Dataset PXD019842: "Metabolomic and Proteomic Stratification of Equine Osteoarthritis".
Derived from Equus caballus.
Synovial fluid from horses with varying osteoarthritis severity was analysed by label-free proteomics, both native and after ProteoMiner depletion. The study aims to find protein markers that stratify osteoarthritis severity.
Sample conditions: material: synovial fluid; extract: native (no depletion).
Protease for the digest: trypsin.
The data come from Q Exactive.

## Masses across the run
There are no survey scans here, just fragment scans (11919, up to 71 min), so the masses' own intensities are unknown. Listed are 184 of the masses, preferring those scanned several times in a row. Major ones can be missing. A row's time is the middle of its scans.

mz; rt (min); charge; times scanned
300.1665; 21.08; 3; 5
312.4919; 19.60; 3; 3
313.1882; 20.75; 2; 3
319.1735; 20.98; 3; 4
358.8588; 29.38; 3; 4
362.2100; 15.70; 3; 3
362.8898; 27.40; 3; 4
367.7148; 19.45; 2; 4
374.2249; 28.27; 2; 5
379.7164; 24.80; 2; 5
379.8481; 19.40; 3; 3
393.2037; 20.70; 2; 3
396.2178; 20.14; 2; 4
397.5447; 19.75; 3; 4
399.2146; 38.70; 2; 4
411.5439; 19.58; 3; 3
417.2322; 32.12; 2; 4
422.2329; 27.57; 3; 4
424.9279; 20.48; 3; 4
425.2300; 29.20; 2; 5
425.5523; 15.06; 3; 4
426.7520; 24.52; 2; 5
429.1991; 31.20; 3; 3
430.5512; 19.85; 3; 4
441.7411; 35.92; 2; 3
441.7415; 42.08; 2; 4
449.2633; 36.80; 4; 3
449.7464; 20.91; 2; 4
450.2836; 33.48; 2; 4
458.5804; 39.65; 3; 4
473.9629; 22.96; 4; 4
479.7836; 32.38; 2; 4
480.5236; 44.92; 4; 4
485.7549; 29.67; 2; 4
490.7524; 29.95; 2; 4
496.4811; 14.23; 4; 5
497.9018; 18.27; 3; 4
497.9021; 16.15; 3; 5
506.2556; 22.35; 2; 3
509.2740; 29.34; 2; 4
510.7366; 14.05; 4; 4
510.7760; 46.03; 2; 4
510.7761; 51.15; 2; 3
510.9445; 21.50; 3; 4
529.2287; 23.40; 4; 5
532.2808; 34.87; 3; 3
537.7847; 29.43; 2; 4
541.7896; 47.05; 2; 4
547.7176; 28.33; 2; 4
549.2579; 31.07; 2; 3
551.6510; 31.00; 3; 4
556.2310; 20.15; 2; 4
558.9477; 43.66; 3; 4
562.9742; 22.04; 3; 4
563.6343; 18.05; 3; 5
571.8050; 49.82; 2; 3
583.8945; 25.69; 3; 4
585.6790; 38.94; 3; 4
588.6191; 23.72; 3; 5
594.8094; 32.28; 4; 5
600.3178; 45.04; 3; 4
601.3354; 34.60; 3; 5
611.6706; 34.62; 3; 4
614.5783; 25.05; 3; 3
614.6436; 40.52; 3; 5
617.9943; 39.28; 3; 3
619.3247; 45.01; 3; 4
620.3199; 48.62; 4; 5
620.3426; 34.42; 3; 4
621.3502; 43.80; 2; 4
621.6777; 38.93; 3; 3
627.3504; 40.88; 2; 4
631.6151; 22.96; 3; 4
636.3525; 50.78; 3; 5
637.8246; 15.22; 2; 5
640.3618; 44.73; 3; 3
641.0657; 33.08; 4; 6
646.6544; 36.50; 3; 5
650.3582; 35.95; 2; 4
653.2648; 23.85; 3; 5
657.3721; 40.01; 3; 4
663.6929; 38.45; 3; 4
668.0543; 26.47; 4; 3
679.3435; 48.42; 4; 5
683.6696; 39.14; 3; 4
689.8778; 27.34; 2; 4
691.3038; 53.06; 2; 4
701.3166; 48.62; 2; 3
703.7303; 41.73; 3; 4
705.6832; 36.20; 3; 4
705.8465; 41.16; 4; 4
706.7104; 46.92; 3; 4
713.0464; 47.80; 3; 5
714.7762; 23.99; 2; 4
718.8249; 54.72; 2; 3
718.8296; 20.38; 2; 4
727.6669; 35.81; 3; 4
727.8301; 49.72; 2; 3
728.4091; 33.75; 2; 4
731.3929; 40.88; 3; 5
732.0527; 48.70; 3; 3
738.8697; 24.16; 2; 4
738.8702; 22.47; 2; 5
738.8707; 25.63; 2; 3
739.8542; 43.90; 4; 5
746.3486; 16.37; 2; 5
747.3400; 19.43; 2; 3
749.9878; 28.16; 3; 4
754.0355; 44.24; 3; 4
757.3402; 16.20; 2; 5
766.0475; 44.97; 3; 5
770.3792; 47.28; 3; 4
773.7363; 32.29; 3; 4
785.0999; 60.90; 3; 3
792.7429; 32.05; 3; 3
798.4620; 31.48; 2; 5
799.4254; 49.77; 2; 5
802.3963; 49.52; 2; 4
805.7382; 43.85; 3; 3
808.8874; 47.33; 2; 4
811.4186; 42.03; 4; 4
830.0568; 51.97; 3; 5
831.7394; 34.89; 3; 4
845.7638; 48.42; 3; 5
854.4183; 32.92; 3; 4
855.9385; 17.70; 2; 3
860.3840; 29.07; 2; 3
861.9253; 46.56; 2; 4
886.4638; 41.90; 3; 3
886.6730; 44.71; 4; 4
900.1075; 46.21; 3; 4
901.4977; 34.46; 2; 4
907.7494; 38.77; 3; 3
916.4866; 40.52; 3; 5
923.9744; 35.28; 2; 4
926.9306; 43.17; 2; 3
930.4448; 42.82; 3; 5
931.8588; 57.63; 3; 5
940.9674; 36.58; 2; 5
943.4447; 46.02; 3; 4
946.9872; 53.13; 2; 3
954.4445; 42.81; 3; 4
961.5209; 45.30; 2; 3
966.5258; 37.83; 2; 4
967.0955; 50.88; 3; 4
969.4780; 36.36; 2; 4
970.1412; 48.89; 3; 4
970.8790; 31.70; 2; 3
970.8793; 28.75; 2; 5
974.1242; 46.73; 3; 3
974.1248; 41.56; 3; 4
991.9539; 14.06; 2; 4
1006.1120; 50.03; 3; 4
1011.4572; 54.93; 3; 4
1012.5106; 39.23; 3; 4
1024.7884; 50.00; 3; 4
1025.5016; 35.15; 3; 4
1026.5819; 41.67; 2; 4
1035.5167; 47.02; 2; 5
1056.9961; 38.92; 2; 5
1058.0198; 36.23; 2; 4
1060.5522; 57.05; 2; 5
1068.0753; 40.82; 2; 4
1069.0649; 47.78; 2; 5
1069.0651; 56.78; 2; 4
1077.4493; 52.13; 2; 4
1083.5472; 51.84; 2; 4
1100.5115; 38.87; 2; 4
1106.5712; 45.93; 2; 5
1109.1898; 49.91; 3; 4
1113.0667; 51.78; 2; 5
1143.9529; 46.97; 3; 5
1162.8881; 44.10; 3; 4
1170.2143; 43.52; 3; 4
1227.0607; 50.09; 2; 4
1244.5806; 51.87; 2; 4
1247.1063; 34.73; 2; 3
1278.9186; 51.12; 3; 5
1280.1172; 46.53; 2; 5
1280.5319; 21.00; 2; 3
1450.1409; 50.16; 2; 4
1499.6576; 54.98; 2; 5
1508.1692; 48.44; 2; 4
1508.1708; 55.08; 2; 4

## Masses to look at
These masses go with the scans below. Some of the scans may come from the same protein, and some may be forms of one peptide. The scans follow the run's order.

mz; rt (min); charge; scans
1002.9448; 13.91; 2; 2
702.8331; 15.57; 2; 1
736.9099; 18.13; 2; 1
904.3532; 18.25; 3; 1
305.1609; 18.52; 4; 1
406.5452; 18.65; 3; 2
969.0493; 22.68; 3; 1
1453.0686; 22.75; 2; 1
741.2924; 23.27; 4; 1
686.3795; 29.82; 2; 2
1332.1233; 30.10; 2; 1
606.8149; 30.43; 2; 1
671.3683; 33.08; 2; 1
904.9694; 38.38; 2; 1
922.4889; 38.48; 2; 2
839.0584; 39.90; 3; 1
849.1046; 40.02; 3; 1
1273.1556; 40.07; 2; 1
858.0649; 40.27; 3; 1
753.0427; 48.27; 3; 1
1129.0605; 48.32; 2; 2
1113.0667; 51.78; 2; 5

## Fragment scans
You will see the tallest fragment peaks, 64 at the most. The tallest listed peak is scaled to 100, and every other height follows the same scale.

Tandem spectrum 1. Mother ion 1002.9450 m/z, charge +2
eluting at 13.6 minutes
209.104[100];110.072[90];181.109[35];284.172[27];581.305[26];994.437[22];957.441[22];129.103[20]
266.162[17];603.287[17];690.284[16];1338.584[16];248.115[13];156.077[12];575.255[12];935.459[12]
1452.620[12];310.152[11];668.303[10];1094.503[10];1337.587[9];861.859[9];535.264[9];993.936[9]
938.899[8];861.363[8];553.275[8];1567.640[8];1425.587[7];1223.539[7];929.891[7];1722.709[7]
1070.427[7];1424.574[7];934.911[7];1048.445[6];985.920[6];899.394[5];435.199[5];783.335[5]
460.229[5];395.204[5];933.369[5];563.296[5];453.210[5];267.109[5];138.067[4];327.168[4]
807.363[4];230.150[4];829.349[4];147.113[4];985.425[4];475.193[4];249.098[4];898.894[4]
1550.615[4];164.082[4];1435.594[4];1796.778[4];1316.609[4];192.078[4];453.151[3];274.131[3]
Fragment ions: 110.072 (Imm-H), 129.103 (y(1)-H2O), 147.113 (y(1)), 181.109 (a(2)), 209.104 (b(2)), 230.150 (TK internal), 249.098 (EH-H2O internal), 266.162 (y(2)-H2O), 267.109 (EH internal), 284.172 (y(2)), 310.152 (b(3)), 435.199 (y(3)), 535.264 (b(5)-H2O), 553.275 (b(5)), 603.287 (y(5)), 668.303 (b(6)), 861.363 (b(15)(2+)), 861.859 (b(15)(2+) 13C), 898.894 (y(15)(2+)), 899.394 (y(15)(2+) 13C), 929.891 (b(16)(2+)), 957.441 (y(8)), 993.936 (p-H2O(2+)), 994.437 (p-NH3(2+)), 1048.445 (b(9)), 1094.503 (y(9)), 1223.539 (y(10)), 1337.587 (y(11)), 1435.594 (y(12)-NH3), 1452.620 (y(12)), 1550.615 (y(13)-NH3), 1567.640 (y(13)), 1796.778 (y(15))
Leading candidate: HATKDDNEHPQEPAEHK with a sodium ion in place of a proton (+21.982 Da) (unlocalised) (confidence 90%)
Source protein: Serpin family A member 1 (SERPINA1, A0A5F5PRE7)

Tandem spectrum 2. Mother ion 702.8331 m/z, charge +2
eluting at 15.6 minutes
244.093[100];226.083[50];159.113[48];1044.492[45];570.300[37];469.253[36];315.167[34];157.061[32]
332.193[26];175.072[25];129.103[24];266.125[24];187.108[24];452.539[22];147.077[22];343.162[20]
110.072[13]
Fragment ions: 110.072 (Imm-H), 129.103 (y(1)-H2O), 147.077 (a(2)), 157.061 (b(2)-H2O), 175.072 (b(2)), 187.108 (y(2)-NH3), 244.093 (b(3)-H2O), 266.125 (HQ internal), 315.167 (y(3)-NH3), 332.193 (y(3)), 343.162 (b(4)-H2O), 469.253 (y(4)), 570.300 (y(5)), 1044.492 (y(9))
Leading candidate: SSSVSC[+57.0215]QVTHQGK (confidence 90%)
Source protein: Immmunoglobulin lambda light chain variable region (IGL, A0A0A1E6F3)

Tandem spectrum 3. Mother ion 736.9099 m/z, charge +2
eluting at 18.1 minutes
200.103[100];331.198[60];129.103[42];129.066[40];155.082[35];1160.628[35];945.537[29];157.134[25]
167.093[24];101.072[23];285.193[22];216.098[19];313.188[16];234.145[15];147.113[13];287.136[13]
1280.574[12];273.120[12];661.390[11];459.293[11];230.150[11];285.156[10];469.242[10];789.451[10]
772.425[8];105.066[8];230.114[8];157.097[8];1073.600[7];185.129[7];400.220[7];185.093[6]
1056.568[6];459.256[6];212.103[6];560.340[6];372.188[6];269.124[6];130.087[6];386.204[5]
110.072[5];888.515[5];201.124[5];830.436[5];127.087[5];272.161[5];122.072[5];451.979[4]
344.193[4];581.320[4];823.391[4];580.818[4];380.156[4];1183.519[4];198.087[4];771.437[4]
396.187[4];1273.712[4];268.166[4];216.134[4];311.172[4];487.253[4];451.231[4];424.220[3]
Fragment ions: 101.072 (a(2)), 129.066 (b(2)), 129.103 (y(1)-H2O), 130.087 (y(1)-NH3), 147.113 (y(1)), 157.097 (GV internal), 157.134 (AI-CO internal), 185.093 (PS internal), 185.129 (AI internal), 198.087 (SQ-H2O internal), 200.103 (b(3)), 201.124 (IS internal), 212.103 (QT-H2O internal), 216.098 (SQ internal), 216.134 (y(2)-H2O), 230.114 (QT internal), 230.150 (TK internal), 234.145 (y(2)), 272.161 (AIS internal), 273.120 (SQG internal), 285.156 (QGV internal), 285.193 (a(4)), 313.188 (b(4)), 331.198 (y(3)), 372.188 (SQGV internal), 386.204 (ISQG internal), 400.220 (b(5)), 459.256 (QTTK internal), 459.293 (y(4)), 560.340 (y(5)), 580.818 (y(11)(2+)), 581.320 (y(11)(2+) 13C), 661.390 (y(6)), 771.437 (y(7)-H2O), 772.425 (y(7)-NH3), 789.451 (y(7)), 888.515 (y(8)), 945.537 (y(9)), 1056.568 (y(10)-NH3), 1073.600 (y(10)), 1160.628 (y(11)), 1273.712 (y(12))
Leading candidate: GAAISQGVQTTKPSK (confidence 99%)
Source protein: Immmunoglobulin lambda light chain variable region (IGL, A0A0A1E6F3)

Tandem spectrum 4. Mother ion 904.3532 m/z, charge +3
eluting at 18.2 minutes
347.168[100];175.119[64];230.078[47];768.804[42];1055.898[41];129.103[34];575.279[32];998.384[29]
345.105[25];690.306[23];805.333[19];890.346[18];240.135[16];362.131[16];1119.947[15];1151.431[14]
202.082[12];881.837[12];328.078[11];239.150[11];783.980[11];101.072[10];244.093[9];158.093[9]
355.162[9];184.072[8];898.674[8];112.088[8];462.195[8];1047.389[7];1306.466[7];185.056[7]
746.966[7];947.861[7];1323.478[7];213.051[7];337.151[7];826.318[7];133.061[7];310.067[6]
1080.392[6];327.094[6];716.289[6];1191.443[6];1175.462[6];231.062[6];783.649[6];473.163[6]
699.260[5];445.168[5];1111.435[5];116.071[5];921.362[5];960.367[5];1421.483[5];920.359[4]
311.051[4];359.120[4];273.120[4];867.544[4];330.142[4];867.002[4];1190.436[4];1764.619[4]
Fragment ions: 101.072 (Imm-Q), 112.088 (Imm-R-NH3), 158.093 (y(1)-NH3), 175.119 (y(1)), 202.082 (a(2)), 213.051 (b(2)-NH3), 230.078 (b(2)), 231.062 (DD internal), 244.093 (DQ internal), 273.120 (y(2)-NH3), 327.094 (b(3)-H2O), 328.078 (b(3)-NH3), 330.142 (y(3)-NH3), 345.105 (b(3)), 347.168 (y(3)), 359.120 (DDQ internal), 445.168 (y(4)-NH3), 462.195 (y(4)), 473.163 (b(4)), 575.279 (y(5)), 690.306 (y(6)), 699.260 (b(6)-NH3), 716.289 (b(6)), 768.804 (y(14)(2+)), 805.333 (y(7)), 826.318 (y(15)(2+)), 881.837 (y(16)-NH3(2+)), 890.346 (y(16)(2+)), 898.674 (p-NH3(3+)), 920.359 (y(8)), 921.362 (y(8) 13C), 947.861 (y(17)(2+)), 998.384 (y(18)(2+)), 1047.389 (y(19)-NH3(2+)), 1055.898 (y(19)(2+)), 1080.392 (y(9)), 1111.435 (y(20)-NH3(2+)), 1119.947 (y(20)(2+)), 1151.431 (y(10)), 1323.478 (y(12))
Leading candidate: NDDQKDTDQDGRGDAC[+57.0215]DDDIDGDR (confidence 99%)
Source protein: Cartilage oligomeric matrix protein (COMP, F6U3D3)

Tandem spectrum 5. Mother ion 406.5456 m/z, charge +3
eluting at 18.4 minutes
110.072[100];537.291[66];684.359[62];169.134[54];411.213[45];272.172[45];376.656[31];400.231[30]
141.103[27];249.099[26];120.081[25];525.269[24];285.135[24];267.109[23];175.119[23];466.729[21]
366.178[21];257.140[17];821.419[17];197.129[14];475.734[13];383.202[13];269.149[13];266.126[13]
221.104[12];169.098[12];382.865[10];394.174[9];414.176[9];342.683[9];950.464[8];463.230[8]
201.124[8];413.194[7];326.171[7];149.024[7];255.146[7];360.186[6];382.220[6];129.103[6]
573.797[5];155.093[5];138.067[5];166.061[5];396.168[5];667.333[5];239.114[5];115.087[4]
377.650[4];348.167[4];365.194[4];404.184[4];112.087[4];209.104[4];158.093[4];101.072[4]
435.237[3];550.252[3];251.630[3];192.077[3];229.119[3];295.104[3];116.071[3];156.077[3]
Fragment ions: 101.072 (Imm-Q), 110.072 (Imm-H), 112.087 (Imm-R-NH3), 120.081 (Imm-F), 141.103 (a(2)), 158.093 (y(1)-NH3), 169.098 (b(2)), 169.134 (PV-CO internal), 175.119 (y(1)), 197.129 (PV internal), 201.124 (VE-CO internal), 229.119 (VE internal), 239.114 (EH-CO internal), 249.099 (EH-H2O internal), 255.146 (y(2)-NH3), 257.140 (HF-CO internal), 266.126 (HQ internal), 267.109 (EH internal), 269.149 (y(4)(2+)), 272.172 (y(2)), 285.135 (HF internal), 326.171 (PVE internal), 342.683 (y(5)(2+)), 348.167 (VEH-H2O internal), 366.178 (VEH internal), 382.220 (y(3)-H2O), 382.865 (y(9)(3+)), 383.202 (y(3)-NH3), 396.168 (EHF-H2O internal), 400.231 (y(3)), 411.213 (y(6)(2+)), 413.194 (FHQ internal), 414.176 (EHF internal), 463.230 (PVEH internal), 466.729 (y(7)-H2O(2+)), 475.734 (y(7)(2+)), 525.269 (y(8)(2+)), 537.291 (y(4)), 550.252 (HFHQ internal), 573.797 (y(9)(2+)), 667.333 (y(5)-NH3), 684.359 (y(5)), 821.419 (y(6)), 950.464 (y(7))
Leading candidate: APVEHFHQPR (confidence 99%)
Source protein: Alpha-2-macroglobulin (A2M, F6RI47)

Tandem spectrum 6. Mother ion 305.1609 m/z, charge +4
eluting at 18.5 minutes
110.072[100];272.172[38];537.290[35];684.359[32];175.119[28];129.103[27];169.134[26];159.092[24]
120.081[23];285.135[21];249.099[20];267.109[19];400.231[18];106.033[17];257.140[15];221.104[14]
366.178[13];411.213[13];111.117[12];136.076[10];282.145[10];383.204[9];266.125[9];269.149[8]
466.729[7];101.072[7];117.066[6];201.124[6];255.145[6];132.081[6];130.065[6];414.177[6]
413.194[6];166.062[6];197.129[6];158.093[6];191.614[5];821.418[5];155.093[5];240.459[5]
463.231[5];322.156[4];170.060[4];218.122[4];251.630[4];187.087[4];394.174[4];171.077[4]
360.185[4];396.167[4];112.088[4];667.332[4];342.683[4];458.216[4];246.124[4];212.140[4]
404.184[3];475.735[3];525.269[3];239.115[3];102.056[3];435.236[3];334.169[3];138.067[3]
Same neutral mass as scan 5, at another charge and at about the same time. The peaks in common include that scan's y(4), y(4)(2+), y(5), y(5)(2+), y(6), y(6)(2+), y(7)(2+) and y(8)(2+).
Fragment ions: 101.072 (Imm-Q), 102.056 (Imm-E), 110.072 (Imm-H), 112.088 (Imm-R-NH3), 120.081 (Imm-F), 158.093 (y(1)-NH3), 169.134 (PV-CO internal), 175.119 (y(1)), 197.129 (PV internal), 239.115 (EH-CO internal), 249.099 (EH-H2O internal), 255.145 (y(2)-NH3), 257.140 (HF-CO internal), 266.125 (HQ internal), 267.109 (EH internal), 269.149 (y(4)(2+)), 272.172 (y(2)), 285.135 (HF internal), 334.169 (y(5)-NH3(2+)), 342.683 (y(5)(2+)), 366.178 (VEH internal), 383.204 (y(3)-NH3), 396.167 (EHF-H2O internal), 400.231 (y(3)), 411.213 (y(6)(2+)), 413.194 (FHQ internal), 414.177 (EHF internal), 463.231 (PVEH internal), 466.729 (y(7)-H2O(2+)), 475.735 (y(7)(2+)), 525.269 (y(8)(2+)), 537.290 (y(4)), 667.332 (y(5)-NH3), 684.359 (y(5)), 821.418 (y(6))
Leading candidate: APVEHFHQPR (confidence 99%)
Source protein: Alpha-2-macroglobulin (A2M, F6RI47)

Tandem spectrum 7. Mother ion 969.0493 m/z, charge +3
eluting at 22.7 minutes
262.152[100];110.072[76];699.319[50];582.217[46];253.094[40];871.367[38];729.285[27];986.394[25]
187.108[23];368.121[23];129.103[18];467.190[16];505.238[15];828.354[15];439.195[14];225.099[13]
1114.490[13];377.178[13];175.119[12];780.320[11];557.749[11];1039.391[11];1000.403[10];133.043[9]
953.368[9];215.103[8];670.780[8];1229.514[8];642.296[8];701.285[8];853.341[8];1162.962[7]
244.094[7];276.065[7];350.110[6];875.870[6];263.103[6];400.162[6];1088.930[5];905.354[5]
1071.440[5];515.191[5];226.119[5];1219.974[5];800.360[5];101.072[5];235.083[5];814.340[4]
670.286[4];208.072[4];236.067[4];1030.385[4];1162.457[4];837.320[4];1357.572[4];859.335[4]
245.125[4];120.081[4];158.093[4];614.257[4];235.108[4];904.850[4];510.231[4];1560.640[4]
Fragment ions: 101.072 (Imm-Q), 110.072 (Imm-H), 120.081 (Imm-F), 133.043 (Imm-C(cam)), 158.093 (y(1)-NH3), 175.119 (y(1)), 187.108 (a(2)), 215.103 (b(2)), 225.099 (DH-CO internal), 235.108 (DF-CO internal), 244.094 (DQ internal), 245.125 (y(2)-NH3), 253.094 (DH internal), 262.152 (y(2)), 263.103 (DF internal), 276.065 (C[+57.0215]D internal), 368.121 (DHD internal), 377.178 (y(3)), 400.162 (HDF internal), 439.195 (a(4)), 467.190 (b(4)), 505.238 (y(4)), 515.191 (DHDF internal), 557.749 (y(10)(2+)), 582.217 (b(5)), 642.296 (y(5)), 670.286 (y(12)-H2O(2+)), 670.780 (y(12)-NH3(2+)), 699.319 (y(6)), 701.285 (a(6)), 729.285 (b(6)), 780.320 (y(14)(2+)), 800.360 (a(7)), 814.340 (y(7)), 828.354 (b(7)), 859.335 (y(23)(3+)), 871.367 (y(8)), 953.368 (y(17)(2+)), 986.394 (y(9)), 1000.403 (b(9)), 1030.385 (y(19)-H2O(2+)), 1039.391 (y(19)(2+)), 1071.440 (b(10)), 1088.930 (y(20)(2+)), 1114.490 (y(10)), 1162.457 (y(21)(2+)), 1162.962 (y(21)(2+) 13C), 1219.974 (y(22)(2+)), 1229.514 (y(11)), 1357.572 (y(12))
Leading candidate: DVDHDFVGDAC[+57.0215]DSDQDKDGDGHQDSR (confidence 99%)
Source protein: Cartilage oligomeric matrix protein (COMP, F6U3D3)

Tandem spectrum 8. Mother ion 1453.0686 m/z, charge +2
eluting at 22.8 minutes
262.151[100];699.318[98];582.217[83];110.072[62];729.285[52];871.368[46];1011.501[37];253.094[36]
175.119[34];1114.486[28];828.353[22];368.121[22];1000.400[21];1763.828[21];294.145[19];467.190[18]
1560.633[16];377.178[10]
Same neutral mass as scan 7, in a different charge state and at about the same time. Shared peaks include scan 7's b(7), b(9), y(1), y(2), y(3), y(6), y(8) and y(10).
Fragment ions: 110.072 (Imm-H), 175.119 (y(1)), 253.094 (DH internal), 262.151 (y(2)), 368.121 (DHD internal), 377.178 (y(3)), 467.190 (b(4)), 582.217 (b(5)), 699.318 (y(6)), 729.285 (b(6)), 828.353 (b(7)), 871.368 (y(8)), 1000.400 (b(9)), 1114.486 (y(10))
Leading candidate: DVDHDFVGDAC[+57.0215]DSDQDKDGDGHQDSR (confidence 90%)
Source protein: Cartilage oligomeric matrix protein (COMP, F6U3D3)

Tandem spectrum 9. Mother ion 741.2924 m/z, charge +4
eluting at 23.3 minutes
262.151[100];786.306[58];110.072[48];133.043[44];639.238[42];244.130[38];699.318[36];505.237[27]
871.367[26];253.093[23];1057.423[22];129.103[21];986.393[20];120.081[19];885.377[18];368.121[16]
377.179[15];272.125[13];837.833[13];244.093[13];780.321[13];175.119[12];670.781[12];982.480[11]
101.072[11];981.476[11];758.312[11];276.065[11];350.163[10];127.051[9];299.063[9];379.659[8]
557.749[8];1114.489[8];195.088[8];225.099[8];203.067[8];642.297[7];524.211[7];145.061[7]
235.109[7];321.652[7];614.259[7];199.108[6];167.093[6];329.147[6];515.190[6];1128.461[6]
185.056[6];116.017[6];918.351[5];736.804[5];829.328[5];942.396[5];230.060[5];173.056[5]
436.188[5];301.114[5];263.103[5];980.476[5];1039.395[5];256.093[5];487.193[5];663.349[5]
Relative to scan 7, the neutral mass is about 57.01 Da heavier. Recurring here: scan 7's y(5), y(6), y(8), y(9), y(10), y(10)(2+), y(14)(2+) and y(19)(2+). Shifted by that mass: scan 7's b(2) to 272.125, b(4) to 524.211, b(5) to 639.238, b(6) to 786.306, b(7) to 885.377.
Fragment ions: 101.072 (Imm-Q), 110.072 (Imm-H), 120.081 (Imm-F), 133.043 (Imm-C(cam)), 145.061 (a(1)), 167.093 (GH-CO internal), 173.056 (b(1)), 175.119 (y(1)), 185.056 (DS-H2O internal), 195.088 (GH internal), 203.067 (DS internal), 225.099 (DH-CO internal), 235.109 (DF-CO internal), 244.093 (DQ internal), 244.130 (a(2)), 253.093 (DH internal), 262.151 (y(2)), 263.103 (DF internal), 272.125 (b(2)), 276.065 (C[+57.0215]D internal), 321.652 (y(5)(2+)), 350.163 (y(6)(2+)), 368.121 (DHD internal), 377.179 (y(3)), 436.188 (y(8)(2+)), 505.237 (y(4)), 515.190 (DHDF internal), 524.211 (b(4)), 557.749 (y(10)(2+)), 639.238 (b(5)), 642.297 (y(5)), 670.781 (y(12)-NH3(2+)), 699.318 (y(6)), 736.804 (y(13)(2+)), 758.312 (a(6)), 780.321 (y(14)(2+)), 786.306 (b(6)), 829.328 (y(15)-NH3(2+)), 837.833 (y(15)(2+)), 871.367 (y(8)), 885.377 (b(7)), 942.396 (b(8)), 986.393 (y(9)), 1039.395 (y(19)(2+)), 1057.423 (b(9)), 1114.489 (y(10)), 1128.461 (b(10))
Leading candidate: [+57.0215]-DVDHDFVGDAC[+57.0215]DSDQDKDGDGHQDSR (confidence 85%)
Source protein: Cartilage oligomeric matrix protein (COMP, F6U3D3)

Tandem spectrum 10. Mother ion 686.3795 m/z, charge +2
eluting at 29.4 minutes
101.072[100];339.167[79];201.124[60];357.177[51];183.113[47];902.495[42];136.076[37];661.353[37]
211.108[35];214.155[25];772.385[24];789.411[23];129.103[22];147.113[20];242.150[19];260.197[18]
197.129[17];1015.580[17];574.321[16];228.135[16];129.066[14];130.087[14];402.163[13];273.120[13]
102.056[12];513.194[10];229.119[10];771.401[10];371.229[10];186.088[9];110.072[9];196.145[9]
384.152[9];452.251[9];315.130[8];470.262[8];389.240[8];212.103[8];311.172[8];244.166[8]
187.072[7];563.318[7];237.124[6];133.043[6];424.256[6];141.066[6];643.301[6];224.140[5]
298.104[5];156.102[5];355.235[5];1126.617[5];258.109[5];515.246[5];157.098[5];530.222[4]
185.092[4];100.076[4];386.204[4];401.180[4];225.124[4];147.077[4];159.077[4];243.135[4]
Fragment ions: 101.072 (Imm-Q), 102.056 (a(1)), 129.103 (y(1)-H2O), 130.087 (y(1)-NH3), 147.113 (y(1)), 186.088 (GQ internal), 201.124 (a(2)), 211.108 (b(2)-H2O), 214.155 (QL-CO internal), 225.124 (EL-H2O internal), 228.135 (VQ internal), 229.119 (b(2)), 242.150 (QL internal), 243.135 (EL internal), 258.109 (QE internal), 260.197 (y(2)), 273.120 (QSG internal), 315.130 (GQE internal), 339.167 (b(3)-H2O), 355.235 (QLI internal), 357.177 (b(3)), 371.229 (y(3)-H2O), 386.204 (y(7)-H2O(2+)), 389.240 (y(3)), 401.180 (QSGQ internal), 402.163 (SGQE internal), 452.251 (b(4)-H2O), 470.262 (b(4)), 563.318 (y(10)-H2O(2+)), 574.321 (y(5)), 661.353 (y(6)), 771.401 (y(7)-H2O), 772.385 (y(7)-NH3), 789.411 (y(7)), 902.495 (y(8)), 1015.580 (y(9)), 1126.617 (y(10)-NH3)
Leading candidate: EVQLIQSGQELK (confidence 75%)

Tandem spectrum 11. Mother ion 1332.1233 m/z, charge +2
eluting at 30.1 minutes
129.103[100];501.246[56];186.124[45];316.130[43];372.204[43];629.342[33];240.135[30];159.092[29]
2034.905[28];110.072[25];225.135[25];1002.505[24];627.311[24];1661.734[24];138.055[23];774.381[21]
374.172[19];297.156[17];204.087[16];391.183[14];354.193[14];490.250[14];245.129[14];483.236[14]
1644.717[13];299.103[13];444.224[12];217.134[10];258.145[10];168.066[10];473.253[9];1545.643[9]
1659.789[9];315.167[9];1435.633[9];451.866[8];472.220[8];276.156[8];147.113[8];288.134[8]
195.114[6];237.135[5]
Fragment ions: 110.072 (Imm-H), 129.103 (y(1)-H2O), 147.113 (y(1)), 159.092 (Imm-W), 186.124 (b(2)), 217.134 (PF-CO internal), 237.135 (HV internal), 245.129 (PF internal), 258.145 (y(2)-H2O), 276.156 (y(2)), 288.134 (WE-CO internal), 316.130 (WE internal), 354.193 (b(3)-H2O), 372.204 (b(3)), 374.172 (PFE internal), 391.183 (y(3)), 444.224 (KWE internal), 473.253 (a(4)), 483.236 (b(4)-H2O), 490.250 (y(4)), 501.246 (b(4)), 627.311 (y(5)), 629.342 (b(5)), 774.381 (y(6)), 1002.505 (b(8)), 1435.633 (y(12)), 1644.717 (y(14)-NH3), 1661.734 (y(14)), 2034.905 (y(17))
Leading candidate: GKWEKPFEPESTTEQDFHVDEK (confidence 99%)
Source protein: Serpin family A member 1 (SERPINA1, A0A5F5PRE7)

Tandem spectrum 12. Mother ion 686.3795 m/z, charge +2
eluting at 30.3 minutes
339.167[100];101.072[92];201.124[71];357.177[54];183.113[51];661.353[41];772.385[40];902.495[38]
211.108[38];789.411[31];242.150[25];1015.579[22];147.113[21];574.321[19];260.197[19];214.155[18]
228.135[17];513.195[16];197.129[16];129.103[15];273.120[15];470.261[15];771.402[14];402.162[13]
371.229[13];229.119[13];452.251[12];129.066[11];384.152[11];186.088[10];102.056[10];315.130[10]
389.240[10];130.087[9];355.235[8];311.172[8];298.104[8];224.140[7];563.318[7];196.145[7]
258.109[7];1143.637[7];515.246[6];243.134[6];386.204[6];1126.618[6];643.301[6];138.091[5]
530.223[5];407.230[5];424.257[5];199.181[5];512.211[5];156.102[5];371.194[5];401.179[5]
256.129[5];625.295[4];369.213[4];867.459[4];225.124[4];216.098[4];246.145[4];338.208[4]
Fragment ions: 101.072 (Imm-Q), 102.056 (a(1)), 129.103 (y(1)-H2O), 130.087 (y(1)-NH3), 147.113 (y(1)), 186.088 (GQ internal), 201.124 (a(2)), 211.108 (b(2)-H2O), 214.155 (QL-CO internal), 216.098 (QS internal), 225.124 (EL-H2O internal), 228.135 (VQ internal), 229.119 (b(2)), 242.150 (QL internal), 243.134 (EL internal), 258.109 (QE internal), 260.197 (y(2)), 273.120 (QSG internal), 315.130 (GQE internal), 339.167 (b(3)-H2O), 355.235 (QLI internal), 357.177 (b(3)), 371.194 (QEL internal), 371.229 (y(3)-H2O), 386.204 (y(7)-H2O(2+)), 389.240 (y(3)), 401.179 (QSGQ internal), 402.162 (SGQE internal), 452.251 (b(4)-H2O), 470.261 (b(4)), 563.318 (y(10)-H2O(2+)), 574.321 (y(5)), 661.353 (y(6)), 771.402 (y(7)-H2O), 772.385 (y(7)-NH3), 789.411 (y(7)), 902.495 (y(8)), 1015.579 (y(9)), 1126.618 (y(10)-NH3), 1143.637 (y(10))
Leading candidate: EVQLIQSGQELK (confidence 75%)

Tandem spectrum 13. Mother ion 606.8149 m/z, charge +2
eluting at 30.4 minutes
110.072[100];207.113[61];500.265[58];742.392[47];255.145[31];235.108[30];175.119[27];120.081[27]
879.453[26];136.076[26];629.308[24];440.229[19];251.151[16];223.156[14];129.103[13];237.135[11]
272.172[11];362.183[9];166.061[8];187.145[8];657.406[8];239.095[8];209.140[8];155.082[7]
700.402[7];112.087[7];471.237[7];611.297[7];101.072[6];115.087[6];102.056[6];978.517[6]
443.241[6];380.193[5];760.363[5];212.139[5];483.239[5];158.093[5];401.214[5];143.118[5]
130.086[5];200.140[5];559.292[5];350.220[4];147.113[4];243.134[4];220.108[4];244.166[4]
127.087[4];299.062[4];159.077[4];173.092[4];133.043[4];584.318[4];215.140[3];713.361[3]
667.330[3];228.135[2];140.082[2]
Fragment ions: 102.056 (Imm-E), 110.072 (Imm-H), 112.087 (Imm-R-NH3), 120.081 (Imm-F), 158.093 (y(1)-NH3), 175.119 (y(1)), 207.113 (a(2)), 209.140 (VH-CO internal), 215.140 (LE-CO internal), 223.156 (HL-CO internal), 235.108 (b(2)), 237.135 (VH internal), 243.134 (LE internal), 251.151 (HL internal), 255.145 (y(2)-NH3), 272.172 (y(2)), 350.220 (VHL internal), 362.183 (HLE-H2O internal), 380.193 (HLE internal), 440.229 (y(7)(2+)), 443.241 (a(4)), 471.237 (b(4)), 483.239 (y(4)-NH3), 500.265 (y(4)), 584.318 (b(5)), 611.297 (y(5)-H2O), 629.308 (y(5)), 713.361 (b(6)), 742.392 (y(6)), 879.453 (y(7)), 978.517 (y(8))
Leading candidate: SFVHLEPMPR (confidence 99%)
Source protein: Alpha-2-macroglobulin (A2M, F6RI47)

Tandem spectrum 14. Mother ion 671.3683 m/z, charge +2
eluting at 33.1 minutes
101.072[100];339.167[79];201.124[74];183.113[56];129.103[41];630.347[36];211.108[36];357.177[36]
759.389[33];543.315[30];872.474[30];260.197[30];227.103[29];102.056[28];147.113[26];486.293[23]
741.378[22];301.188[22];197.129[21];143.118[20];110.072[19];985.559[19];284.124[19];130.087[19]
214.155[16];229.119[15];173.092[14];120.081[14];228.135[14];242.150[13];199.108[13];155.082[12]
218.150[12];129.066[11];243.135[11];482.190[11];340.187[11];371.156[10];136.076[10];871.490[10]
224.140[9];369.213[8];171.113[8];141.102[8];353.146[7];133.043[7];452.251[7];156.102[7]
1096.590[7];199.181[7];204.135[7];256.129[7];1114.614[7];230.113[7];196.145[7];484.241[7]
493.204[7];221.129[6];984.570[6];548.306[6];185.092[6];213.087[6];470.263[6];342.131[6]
Fragment ions: 101.072 (Imm-Q), 102.056 (a(1)), 129.103 (y(1)-H2O), 130.087 (y(1)-NH3), 147.113 (y(1)), 155.082 (GP internal), 199.108 (PE-CO internal), 201.124 (a(2)), 211.108 (b(2)-H2O), 214.155 (QL-CO internal), 227.103 (PE internal), 228.135 (VQ internal), 229.119 (b(2)), 242.150 (QL internal), 243.135 (IQ[+0.9840] internal), 260.197 (y(2)), 284.124 (GPE internal), 339.167 (b(3)-H2O), 340.187 (PEL internal), 357.177 (b(3)), 371.156 (Q[+0.9840]SGP internal), 452.251 (b(4)-H2O), 470.263 (b(4)), 486.293 (y(4)), 543.315 (y(5)), 548.306 (y(10)-H2O(2+)), 630.347 (y(6)), 741.378 (y(7)-H2O), 759.389 (y(7)), 872.474 (y(8)), 985.559 (y(9)), 1096.590 (y(10)-NH3)
Leading candidate: EVQLIQ[+0.9840]SGPELK (confidence 99%)
Source protein: Ig-like domain-containing protein (A0A3Q2H306)

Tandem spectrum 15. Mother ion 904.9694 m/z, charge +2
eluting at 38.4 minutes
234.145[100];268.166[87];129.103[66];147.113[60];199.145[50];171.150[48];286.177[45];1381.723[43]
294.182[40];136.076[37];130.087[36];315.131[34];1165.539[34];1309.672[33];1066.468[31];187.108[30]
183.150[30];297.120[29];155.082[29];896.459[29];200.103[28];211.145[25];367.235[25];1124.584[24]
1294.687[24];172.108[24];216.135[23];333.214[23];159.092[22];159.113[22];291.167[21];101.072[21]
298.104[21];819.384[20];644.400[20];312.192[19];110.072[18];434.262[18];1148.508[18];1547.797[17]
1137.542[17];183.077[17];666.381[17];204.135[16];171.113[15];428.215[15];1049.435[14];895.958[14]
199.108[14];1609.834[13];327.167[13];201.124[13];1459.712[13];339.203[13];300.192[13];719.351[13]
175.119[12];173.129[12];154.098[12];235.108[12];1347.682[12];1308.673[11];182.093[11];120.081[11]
Fragment ions: 101.072 (a(1)), 129.103 (y(1)-H2O), 130.087 (y(1)-NH3), 147.113 (y(1)), 159.113 (VS-CO internal), 171.113 (GI internal), 172.108 (a(2)), 173.129 (LS-CO internal), 182.093 (b(2)-H2O), 183.077 (b(2)-NH3), 183.150 (PL-CO internal), 187.108 (VS internal), 200.103 (b(2)), 201.124 (LS internal), 211.145 (PL internal), 216.135 (y(2)-H2O), 234.145 (y(2)), 294.182 (PLT-H2O internal), 297.120 (b(3)-H2O), 298.104 (b(3)-NH3), 312.192 (PLT internal), 315.131 (b(3)), 333.214 (y(3)), 428.215 (b(4)), 434.262 (y(4)), 644.400 (y(6)), 895.958 (p-H2O(2+)), 896.459 (p-NH3(2+)), 1049.435 (b(10)-NH3), 1066.468 (b(10)), 1124.584 (y(10)), 1137.542 (a(11)), 1148.508 (b(11)-NH3), 1165.539 (b(11)), 1294.687 (y(12)), 1381.723 (y(13)), 1609.834 (y(15))
Leading candidate: QADLSGITEEVPLTVSK plus a sodium ion in place of a proton (+21.982 Da), site not determined (confidence 90%)
Source protein: Serpin family A member 1 (SERPINA1, A0A5F5PRE7)

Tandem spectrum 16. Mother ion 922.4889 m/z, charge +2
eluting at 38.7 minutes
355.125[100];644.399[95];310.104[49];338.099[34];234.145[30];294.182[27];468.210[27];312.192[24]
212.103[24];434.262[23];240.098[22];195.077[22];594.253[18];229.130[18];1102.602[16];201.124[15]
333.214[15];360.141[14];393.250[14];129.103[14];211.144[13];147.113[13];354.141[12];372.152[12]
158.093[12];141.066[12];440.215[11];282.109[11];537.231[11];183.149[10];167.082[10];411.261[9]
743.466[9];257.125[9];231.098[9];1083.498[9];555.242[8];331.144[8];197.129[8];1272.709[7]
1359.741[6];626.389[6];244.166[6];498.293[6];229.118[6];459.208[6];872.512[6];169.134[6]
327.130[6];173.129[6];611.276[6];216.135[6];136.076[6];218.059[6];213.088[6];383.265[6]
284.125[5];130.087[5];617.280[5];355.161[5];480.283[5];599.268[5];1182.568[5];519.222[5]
Fragment ions: no ion series assigned
Leading candidate: no confident match

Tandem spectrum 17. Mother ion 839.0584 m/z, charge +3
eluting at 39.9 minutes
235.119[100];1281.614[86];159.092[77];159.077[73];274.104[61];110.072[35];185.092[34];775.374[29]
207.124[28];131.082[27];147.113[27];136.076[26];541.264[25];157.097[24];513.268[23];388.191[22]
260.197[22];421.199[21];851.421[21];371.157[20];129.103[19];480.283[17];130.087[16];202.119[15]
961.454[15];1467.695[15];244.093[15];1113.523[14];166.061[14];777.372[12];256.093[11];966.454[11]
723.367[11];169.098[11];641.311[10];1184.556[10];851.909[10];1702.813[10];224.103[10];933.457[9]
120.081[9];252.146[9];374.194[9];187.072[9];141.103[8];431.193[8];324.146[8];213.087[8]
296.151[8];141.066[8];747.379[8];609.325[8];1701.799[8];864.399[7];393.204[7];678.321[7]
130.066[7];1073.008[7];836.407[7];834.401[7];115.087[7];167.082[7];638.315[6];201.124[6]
Fragment ions: 110.072 (Imm-H), 120.081 (Imm-F), 129.103 (y(1)-H2O), 130.087 (y(1)-NH3), 131.082 (a(2)), 136.076 (Imm-Y), 141.066 (b(2)-H2O), 141.103 (PA-CO internal), 147.113 (y(1)), 157.097 (PS-CO internal), 159.077 (b(2)), 159.092 (Imm-W), 167.082 (PS-H2O internal), 169.098 (PA internal), 185.092 (PS internal), 187.072 (GE internal), 207.124 (PH-CO internal), 213.087 (DP internal), 235.119 (PH internal), 244.093 (DQ internal), 256.093 (b(3)-H2O), 260.197 (y(2)), 274.104 (b(3)), 296.151 (HW-CO internal), 324.146 (HW internal), 371.157 (b(4)), 421.199 (PHW internal), 431.193 (PAFD internal), 480.283 (y(4)), 541.264 (PSGEGL internal), 609.325 (y(5)), 641.311 (y(11)(2+)), 723.367 (y(6)), 834.401 (y(7)-NH3), 851.421 (y(7)), 966.454 (y(8)), 1073.008 (y(19)(2+)), 1113.523 (y(9)), 1184.556 (y(10)), 1281.614 (y(11)), 1467.695 (y(12)), 1701.799 (y(14)), 1702.813 (y(14) 13C)
Leading candidate: TGDPSGEGLPHWPAFDQNEGYLK (confidence 99%)
Source protein: Carboxylic ester hydrolase (LOC100050685, A0A9L0SFT5)

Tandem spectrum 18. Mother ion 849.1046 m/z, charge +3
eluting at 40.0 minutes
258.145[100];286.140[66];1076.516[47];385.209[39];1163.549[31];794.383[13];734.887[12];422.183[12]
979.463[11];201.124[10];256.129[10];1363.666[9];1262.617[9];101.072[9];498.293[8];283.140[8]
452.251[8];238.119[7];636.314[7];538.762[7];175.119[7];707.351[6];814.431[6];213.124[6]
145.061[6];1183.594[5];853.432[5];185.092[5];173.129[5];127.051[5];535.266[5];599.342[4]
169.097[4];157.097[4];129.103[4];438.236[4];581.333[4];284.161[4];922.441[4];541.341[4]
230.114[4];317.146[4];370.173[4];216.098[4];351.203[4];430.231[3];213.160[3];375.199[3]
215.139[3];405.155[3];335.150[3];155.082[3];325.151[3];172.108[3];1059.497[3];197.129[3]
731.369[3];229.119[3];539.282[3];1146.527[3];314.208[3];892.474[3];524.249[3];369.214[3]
Fragment ions: 101.072 (Imm-Q), 145.061 (a(2)), 155.082 (PG internal), 157.097 (SP-CO internal), 169.097 (PA internal), 173.129 (SL-CO internal), 175.119 (y(1)), 185.092 (SP internal), 197.129 (LT-H2O internal), 201.124 (SL internal), 213.160 (IV internal), 215.139 (LT internal), 216.098 (QS internal), 229.119 (DI internal), 230.114 (TQ internal), 238.119 (SPA-H2O internal), 256.129 (SPA internal), 258.145 (a(3)), 283.140 (PGQ internal), 284.161 (VSP internal), 286.140 (b(3)), 314.208 (VLT internal), 317.146 (TQS internal), 335.150 (y(2)), 369.214 (PASL internal), 370.173 (SPGQ internal), 385.209 (b(4)), 405.155 (y(3)-NH3), 422.183 (y(3)), 430.231 (LTQS internal), 498.293 (b(5)), 535.266 (y(4)), 538.762 (y(10)(2+)), 581.333 (b(6)-H2O), 599.342 (b(6)), 636.314 (y(5)), 707.351 (y(6)), 794.383 (y(7)), 814.431 (b(8)), 922.441 (y(8)), 979.463 (y(9)), 1059.497 (y(10)-NH3), 1076.516 (y(10)), 1146.527 (y(11)-NH3), 1163.549 (y(11)), 1262.617 (y(12)), 1363.666 (y(13))
Leading candidate: GDIVLTQSPASLTVSPGQSATISC[+57.0215]R (confidence 99%)
Source protein: Ig-like domain-containing protein (F6TED1)

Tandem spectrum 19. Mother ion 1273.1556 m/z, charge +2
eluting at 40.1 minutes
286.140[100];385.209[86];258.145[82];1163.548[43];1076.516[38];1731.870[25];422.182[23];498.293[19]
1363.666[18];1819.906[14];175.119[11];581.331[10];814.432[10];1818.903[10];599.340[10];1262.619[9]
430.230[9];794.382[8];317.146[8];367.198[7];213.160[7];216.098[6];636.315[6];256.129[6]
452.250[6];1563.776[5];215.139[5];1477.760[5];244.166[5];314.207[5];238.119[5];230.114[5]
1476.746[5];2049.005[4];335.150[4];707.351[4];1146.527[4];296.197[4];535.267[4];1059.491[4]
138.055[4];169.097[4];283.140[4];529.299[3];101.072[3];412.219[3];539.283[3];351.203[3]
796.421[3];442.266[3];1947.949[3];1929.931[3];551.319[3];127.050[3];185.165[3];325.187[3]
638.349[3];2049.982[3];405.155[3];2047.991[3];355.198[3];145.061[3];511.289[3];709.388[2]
The same neutral mass as scan 18, in a different charge state and at about the same time. The peaks in common include scan 18's y(4), y(5), y(6), y(7), y(10), y(11), y(12) and y(13).
Fragment ions: 101.072 (Imm-Q), 145.061 (a(2)), 169.097 (PA internal), 175.119 (y(1)), 185.165 (IV-CO internal), 213.160 (IV internal), 215.139 (LT internal), 216.098 (QS internal), 230.114 (TQ internal), 238.119 (SPA-H2O internal), 256.129 (SPA internal), 258.145 (a(3)), 283.140 (PGQ internal), 286.140 (b(3)), 296.197 (VLT-H2O internal), 314.207 (VLT internal), 317.146 (TQS internal), 335.150 (y(2)), 367.198 (b(4)-H2O), 385.209 (b(4)), 405.155 (y(3)-NH3), 422.182 (y(3)), 430.230 (LTQS internal), 442.266 (VLTQ internal), 498.293 (b(5)), 535.267 (y(4)), 581.331 (b(6)-H2O), 599.340 (b(6)), 636.315 (y(5)), 707.351 (y(6)), 709.388 (b(7)-H2O), 794.382 (y(7)), 796.421 (b(8)-H2O), 814.432 (b(8)), 1059.491 (y(10)-NH3), 1076.516 (y(10)), 1146.527 (y(11)-NH3), 1163.548 (y(11)), 1262.619 (y(12)), 1363.666 (y(13)), 1476.746 (y(14)), 1477.760 (y(14) 13C), 1563.776 (y(15)), 1731.870 (y(17)), 1818.903 (y(18)), 1819.906 (y(18) 13C), 1929.931 (y(19)-NH3)
Leading candidate: GDIVLTQSPASLTVSPGQSATISC[+57.0215]R (confidence 99%)
Source protein: Ig-like domain-containing protein (F6TED1)

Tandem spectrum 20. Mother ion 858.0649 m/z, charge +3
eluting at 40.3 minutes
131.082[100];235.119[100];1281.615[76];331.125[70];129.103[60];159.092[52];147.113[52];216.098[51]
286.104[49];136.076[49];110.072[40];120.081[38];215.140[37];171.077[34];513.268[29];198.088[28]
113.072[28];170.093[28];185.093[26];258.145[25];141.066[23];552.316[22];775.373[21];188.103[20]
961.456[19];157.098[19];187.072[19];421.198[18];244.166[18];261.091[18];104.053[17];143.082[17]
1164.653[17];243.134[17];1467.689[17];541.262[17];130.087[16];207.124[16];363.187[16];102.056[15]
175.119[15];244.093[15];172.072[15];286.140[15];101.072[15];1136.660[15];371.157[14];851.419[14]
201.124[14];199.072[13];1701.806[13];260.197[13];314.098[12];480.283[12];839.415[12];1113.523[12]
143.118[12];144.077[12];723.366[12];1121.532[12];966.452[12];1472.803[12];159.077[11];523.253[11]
Compared with scan 17, the neutral mass is about 57.02 Da heavier. Recurring here: that scan's y(2), y(4), y(6), y(8), y(9), y(11), y(12) and y(14). Shifted by that mass: scan 17's b(2) to 216.098, b(3) to 331.125.
Fragment ions: 101.072 (Imm-Q), 102.056 (Imm-E), 110.072 (Imm-H), 120.081 (Imm-F), 129.103 (y(1)-H2O), 130.087 (y(1)-NH3), 131.082 (a(1)), 136.076 (Imm-Y), 147.113 (y(1)), 157.098 (PS-CO internal), 159.077 (b(1)), 159.092 (Imm-W), 185.093 (PS internal), 187.072 (GE internal), 188.103 (a(2)), 198.088 (b(2)-H2O), 207.124 (PH-CO internal), 216.098 (b(2)), 235.119 (PH internal), 244.093 (DQ internal), 260.197 (y(2)), 331.125 (b(3)), 371.157 (PSGE internal), 421.198 (PHW internal), 480.283 (y(4)), 541.262 (PSGEGL internal), 723.366 (y(6)), 966.452 (y(8)), 1113.523 (y(9)), 1121.532 (y(20)(2+)), 1281.615 (y(11)), 1467.689 (y(12)), 1701.806 (y(14))
Leading candidate: [+57.0215]-TGDPSGEGLPHWPAFDQNEGYLK (confidence 90%)
Source protein: Carboxylic ester hydrolase (LOC100050685, A0A9L0SFT5)

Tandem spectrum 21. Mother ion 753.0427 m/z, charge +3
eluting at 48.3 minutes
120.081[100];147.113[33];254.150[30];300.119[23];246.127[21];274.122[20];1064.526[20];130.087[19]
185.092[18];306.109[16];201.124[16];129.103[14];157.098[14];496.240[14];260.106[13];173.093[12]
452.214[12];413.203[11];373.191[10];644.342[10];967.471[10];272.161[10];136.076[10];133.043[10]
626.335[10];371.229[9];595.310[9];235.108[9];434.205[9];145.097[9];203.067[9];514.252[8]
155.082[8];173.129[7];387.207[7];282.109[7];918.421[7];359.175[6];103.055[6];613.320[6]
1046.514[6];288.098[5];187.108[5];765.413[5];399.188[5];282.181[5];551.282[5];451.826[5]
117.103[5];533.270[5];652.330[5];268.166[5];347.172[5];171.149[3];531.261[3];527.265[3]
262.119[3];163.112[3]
Fragment ions: 120.081 (Imm-F), 129.103 (y(1)-H2O), 130.087 (y(1)-NH3), 133.043 (Imm-C(cam)), 145.097 (a(2)), 147.113 (y(1)), 155.082 (b(2)-H2O), 157.098 (SP-CO internal), 173.093 (b(2)), 173.129 (TV-CO internal), 185.092 (SP internal), 187.108 (VS internal), 201.124 (TV internal), 203.067 (SD internal), 235.108 (FS internal), 246.127 (C[+57.0215]L-CO internal), 254.150 (b(3)-H2O), 260.106 (VC[+57.0215] internal), 272.161 (b(3)), 274.122 (C[+57.0215]L internal), 282.109 (PSD-H2O internal), 288.098 (SW[+31.9898]-H2O internal), 300.119 (PSD internal), 306.109 (SW[+31.9898] internal), 347.172 (y(2)-H2O), 359.175 (VVC[+57.0215] internal), 371.229 (b(4)), 373.191 (VC[+57.0215]L internal), 387.207 (C[+57.0215]LI internal), 413.203 (PSDL internal), 434.205 (y(3)-H2O), 452.214 (y(3)), 514.252 (PSDLT internal), 531.261 (b(5)), 533.270 (y(4)-H2O), 551.282 (y(4)), 613.320 (PSDLTV internal), 626.335 (b(6)-H2O), 644.342 (b(6)), 652.330 (y(5)), 765.413 (y(6)), 967.471 (y(8)), 1046.514 (y(9)-H2O), 1064.526 (y(9))
Leading candidate: ATVVC[+57.0215]LISDFSPSDLTVSW[+31.9898]K (confidence 90%)
Source protein: Immmunoglobulin lambda light chain variable region (IGL, A0A0A1E6F3)

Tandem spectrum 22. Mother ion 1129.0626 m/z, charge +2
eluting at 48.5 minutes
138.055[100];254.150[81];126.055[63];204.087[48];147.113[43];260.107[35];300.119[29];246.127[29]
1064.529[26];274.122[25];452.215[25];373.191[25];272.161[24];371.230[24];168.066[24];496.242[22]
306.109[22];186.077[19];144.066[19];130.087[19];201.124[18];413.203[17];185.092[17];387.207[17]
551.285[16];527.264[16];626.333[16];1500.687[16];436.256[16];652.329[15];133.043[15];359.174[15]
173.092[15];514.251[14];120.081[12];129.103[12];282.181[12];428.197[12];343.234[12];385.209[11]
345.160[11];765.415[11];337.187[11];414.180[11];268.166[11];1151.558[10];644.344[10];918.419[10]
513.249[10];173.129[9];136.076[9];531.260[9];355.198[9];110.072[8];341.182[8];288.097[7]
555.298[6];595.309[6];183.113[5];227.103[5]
Same neutral mass as scan 21, in a different charge state and at about the same time. The peaks in common include that scan's b(5), b(6), y(1), y(3), y(4), y(5), y(6) and y(9).
Fragment ions: 120.081 (Imm-F), 129.103 (y(1)-H2O), 130.087 (y(1)-NH3), 133.043 (Imm-C(cam)), 147.113 (y(1)), 173.092 (b(2)), 254.150 (b(3)-H2O), 272.161 (b(3)), 300.119 (PSD internal), 343.234 (a(4)), 359.174 (VVC[+57.0215] internal), 371.230 (b(4)), 373.191 (VC[+57.0215]L internal), 387.207 (C[+57.0215]LI internal), 413.203 (PSDL internal), 452.215 (y(3)), 513.249 (b(5)-H2O), 514.251 (PSDLT internal), 531.260 (b(5)), 551.285 (y(4)), 626.333 (b(6)-H2O), 644.344 (b(6)), 652.329 (y(5)), 765.415 (y(6)), 1064.529 (y(9)), 1151.558 (y(10)), 1500.687 (y(13))
Leading candidate: ATVVC[+57.0215]LISDFSPSDLTVSW[+31.9898]K (confidence 90%)
Source protein: Immmunoglobulin lambda light chain variable region (IGL, A0A0A1E6F3)

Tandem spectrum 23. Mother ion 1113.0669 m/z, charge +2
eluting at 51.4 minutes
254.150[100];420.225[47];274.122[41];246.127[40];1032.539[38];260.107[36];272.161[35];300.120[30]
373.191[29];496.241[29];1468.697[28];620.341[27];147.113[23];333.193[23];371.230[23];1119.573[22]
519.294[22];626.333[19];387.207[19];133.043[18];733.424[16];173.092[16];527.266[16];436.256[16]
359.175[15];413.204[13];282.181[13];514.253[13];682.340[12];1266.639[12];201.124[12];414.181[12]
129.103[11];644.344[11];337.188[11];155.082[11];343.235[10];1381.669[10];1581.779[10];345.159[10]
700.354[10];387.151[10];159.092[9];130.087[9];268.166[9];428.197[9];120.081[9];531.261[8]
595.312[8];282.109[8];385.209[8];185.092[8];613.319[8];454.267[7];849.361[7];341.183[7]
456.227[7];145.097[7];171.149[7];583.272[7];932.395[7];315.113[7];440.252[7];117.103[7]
Compared with scan 21, the neutral mass is about 31.99 Da lighter. Recurring here: that scan's b(2), b(3), b(4), b(5), b(6) and y(1). Moved by the same mass: scan 21's y(3) to 420.225, y(4) to 519.294, y(5) to 620.341, y(6) to 733.424, y(9) to 1032.539.
Fragment ions: 120.081 (Imm-F), 129.103 (y(1)-H2O), 130.087 (y(1)-NH3), 133.043 (Imm-C(cam)), 145.097 (a(2)), 147.113 (y(1)), 155.082 (b(2)-H2O), 159.092 (Imm-W), 173.092 (b(2)), 185.092 (SP internal), 201.124 (TV internal), 246.127 (C[+57.0215]L-CO internal), 254.150 (b(3)-H2O), 260.107 (VC[+57.0215] internal), 272.161 (b(3)), 274.122 (C[+57.0215]L internal), 282.109 (PSD-H2O internal), 300.120 (PSD internal), 333.193 (y(2)), 343.235 (a(4)), 359.175 (VVC[+57.0215] internal), 371.230 (b(4)), 373.191 (VC[+57.0215]L internal), 387.151 (SPSD internal), 387.207 (C[+57.0215]LI internal), 413.204 (PSDL internal), 420.225 (y(3)), 514.253 (PSDLT internal), 519.294 (y(4)), 531.261 (b(5)), 613.319 (PSDLTV internal), 620.341 (y(5)), 626.333 (b(6)-H2O), 644.344 (b(6)), 733.424 (y(6)), 1032.539 (y(9)), 1119.573 (y(10)), 1266.639 (y(11)), 1381.669 (y(12)), 1468.697 (y(13)), 1581.779 (y(14))
Leading candidate: ATVVC[+57.0215]LISDFSPSDLTVSWK (confidence 99%)
Source protein: Immmunoglobulin lambda light chain variable region (IGL, A0A0A1E6F3)

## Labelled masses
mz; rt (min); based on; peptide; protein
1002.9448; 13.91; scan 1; HATKDDNEHPQEPAEHK with a sodium ion in place of a proton (+21.982 Da) (unlocalised); SERPINA1
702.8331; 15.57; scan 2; SSSVSC[+57.0215]QVTHQGK; IGL
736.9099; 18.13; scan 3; GAAISQGVQTTKPSK; IGL
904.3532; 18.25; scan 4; NDDQKDTDQDGRGDAC[+57.0215]DDDIDGDR; COMP
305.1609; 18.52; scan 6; APVEHFHQPR; A2M
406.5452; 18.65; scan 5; APVEHFHQPR; A2M
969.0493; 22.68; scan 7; DVDHDFVGDAC[+57.0215]DSDQDKDGDGHQDSR; COMP
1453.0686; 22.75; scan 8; DVDHDFVGDAC[+57.0215]DSDQDKDGDGHQDSR; COMP
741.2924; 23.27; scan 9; [+57.0215]-DVDHDFVGDAC[+57.0215]DSDQDKDGDGHQDSR; COMP
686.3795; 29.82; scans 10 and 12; EVQLIQSGQELK (uncertain); -
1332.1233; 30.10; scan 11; GKWEKPFEPESTTEQDFHVDEK; SERPINA1
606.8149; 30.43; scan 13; SFVHLEPMPR; A2M
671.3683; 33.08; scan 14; EVQLIQ[+0.9840]SGPELK; Ig-like domain-containing protein (A0A3Q2H306)
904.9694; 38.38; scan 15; QADLSGITEEVPLTVSK and a sodium ion in place of a proton (+21.982 Da), position not fixed by the fragments; SERPINA1
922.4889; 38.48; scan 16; not assigned; -
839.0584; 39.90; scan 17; TGDPSGEGLPHWPAFDQNEGYLK; Carboxylic ester hydrolase (A0A9L0SFT5)
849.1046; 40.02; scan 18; GDIVLTQSPASLTVSPGQSATISC[+57.0215]R; Ig-like domain-containing protein (F6TED1)
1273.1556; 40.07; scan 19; GDIVLTQSPASLTVSPGQSATISC[+57.0215]R; Ig-like domain-containing protein (F6TED1)
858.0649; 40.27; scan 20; [+57.0215]-TGDPSGEGLPHWPAFDQNEGYLK; Carboxylic ester hydrolase (A0A9L0SFT5)
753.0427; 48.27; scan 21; ATVVC[+57.0215]LISDFSPSDLTVSW[+31.9898]K; IGL
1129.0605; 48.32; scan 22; ATVVC[+57.0215]LISDFSPSDLTVSW[+31.9898]K; IGL
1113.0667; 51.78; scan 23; ATVVC[+57.0215]LISDFSPSDLTVSWK; IGL

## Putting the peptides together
- Scans 1, 11 and 15: 3 peptides of Serpin family A member 1 (SERPINA1, A0A5F5PRE7). These scans cover residues 36-52, 219-240 and 383-399 of its 462 residues.
- Scans 2, 3, 21, 22 and 23: 3 peptides of Immmunoglobulin lambda light chain variable region (IGL, A0A0A1E6F3). These scans cover residues 154-173, 176-190 and 212-224 of its 225 residues.
- Scans 4, 7, 8 and 9: 2 peptides of Cartilage oligomeric matrix protein (COMP, F6U3D3). These scans cover residues 360-383 and 424-449 of its 761 residues.
- Scans 5, 6 and 13: 2 peptides of Alpha-2-macroglobulin (A2M, F6RI47). These scans cover residues 457-466 and 1194-1203 of its 1476 residues.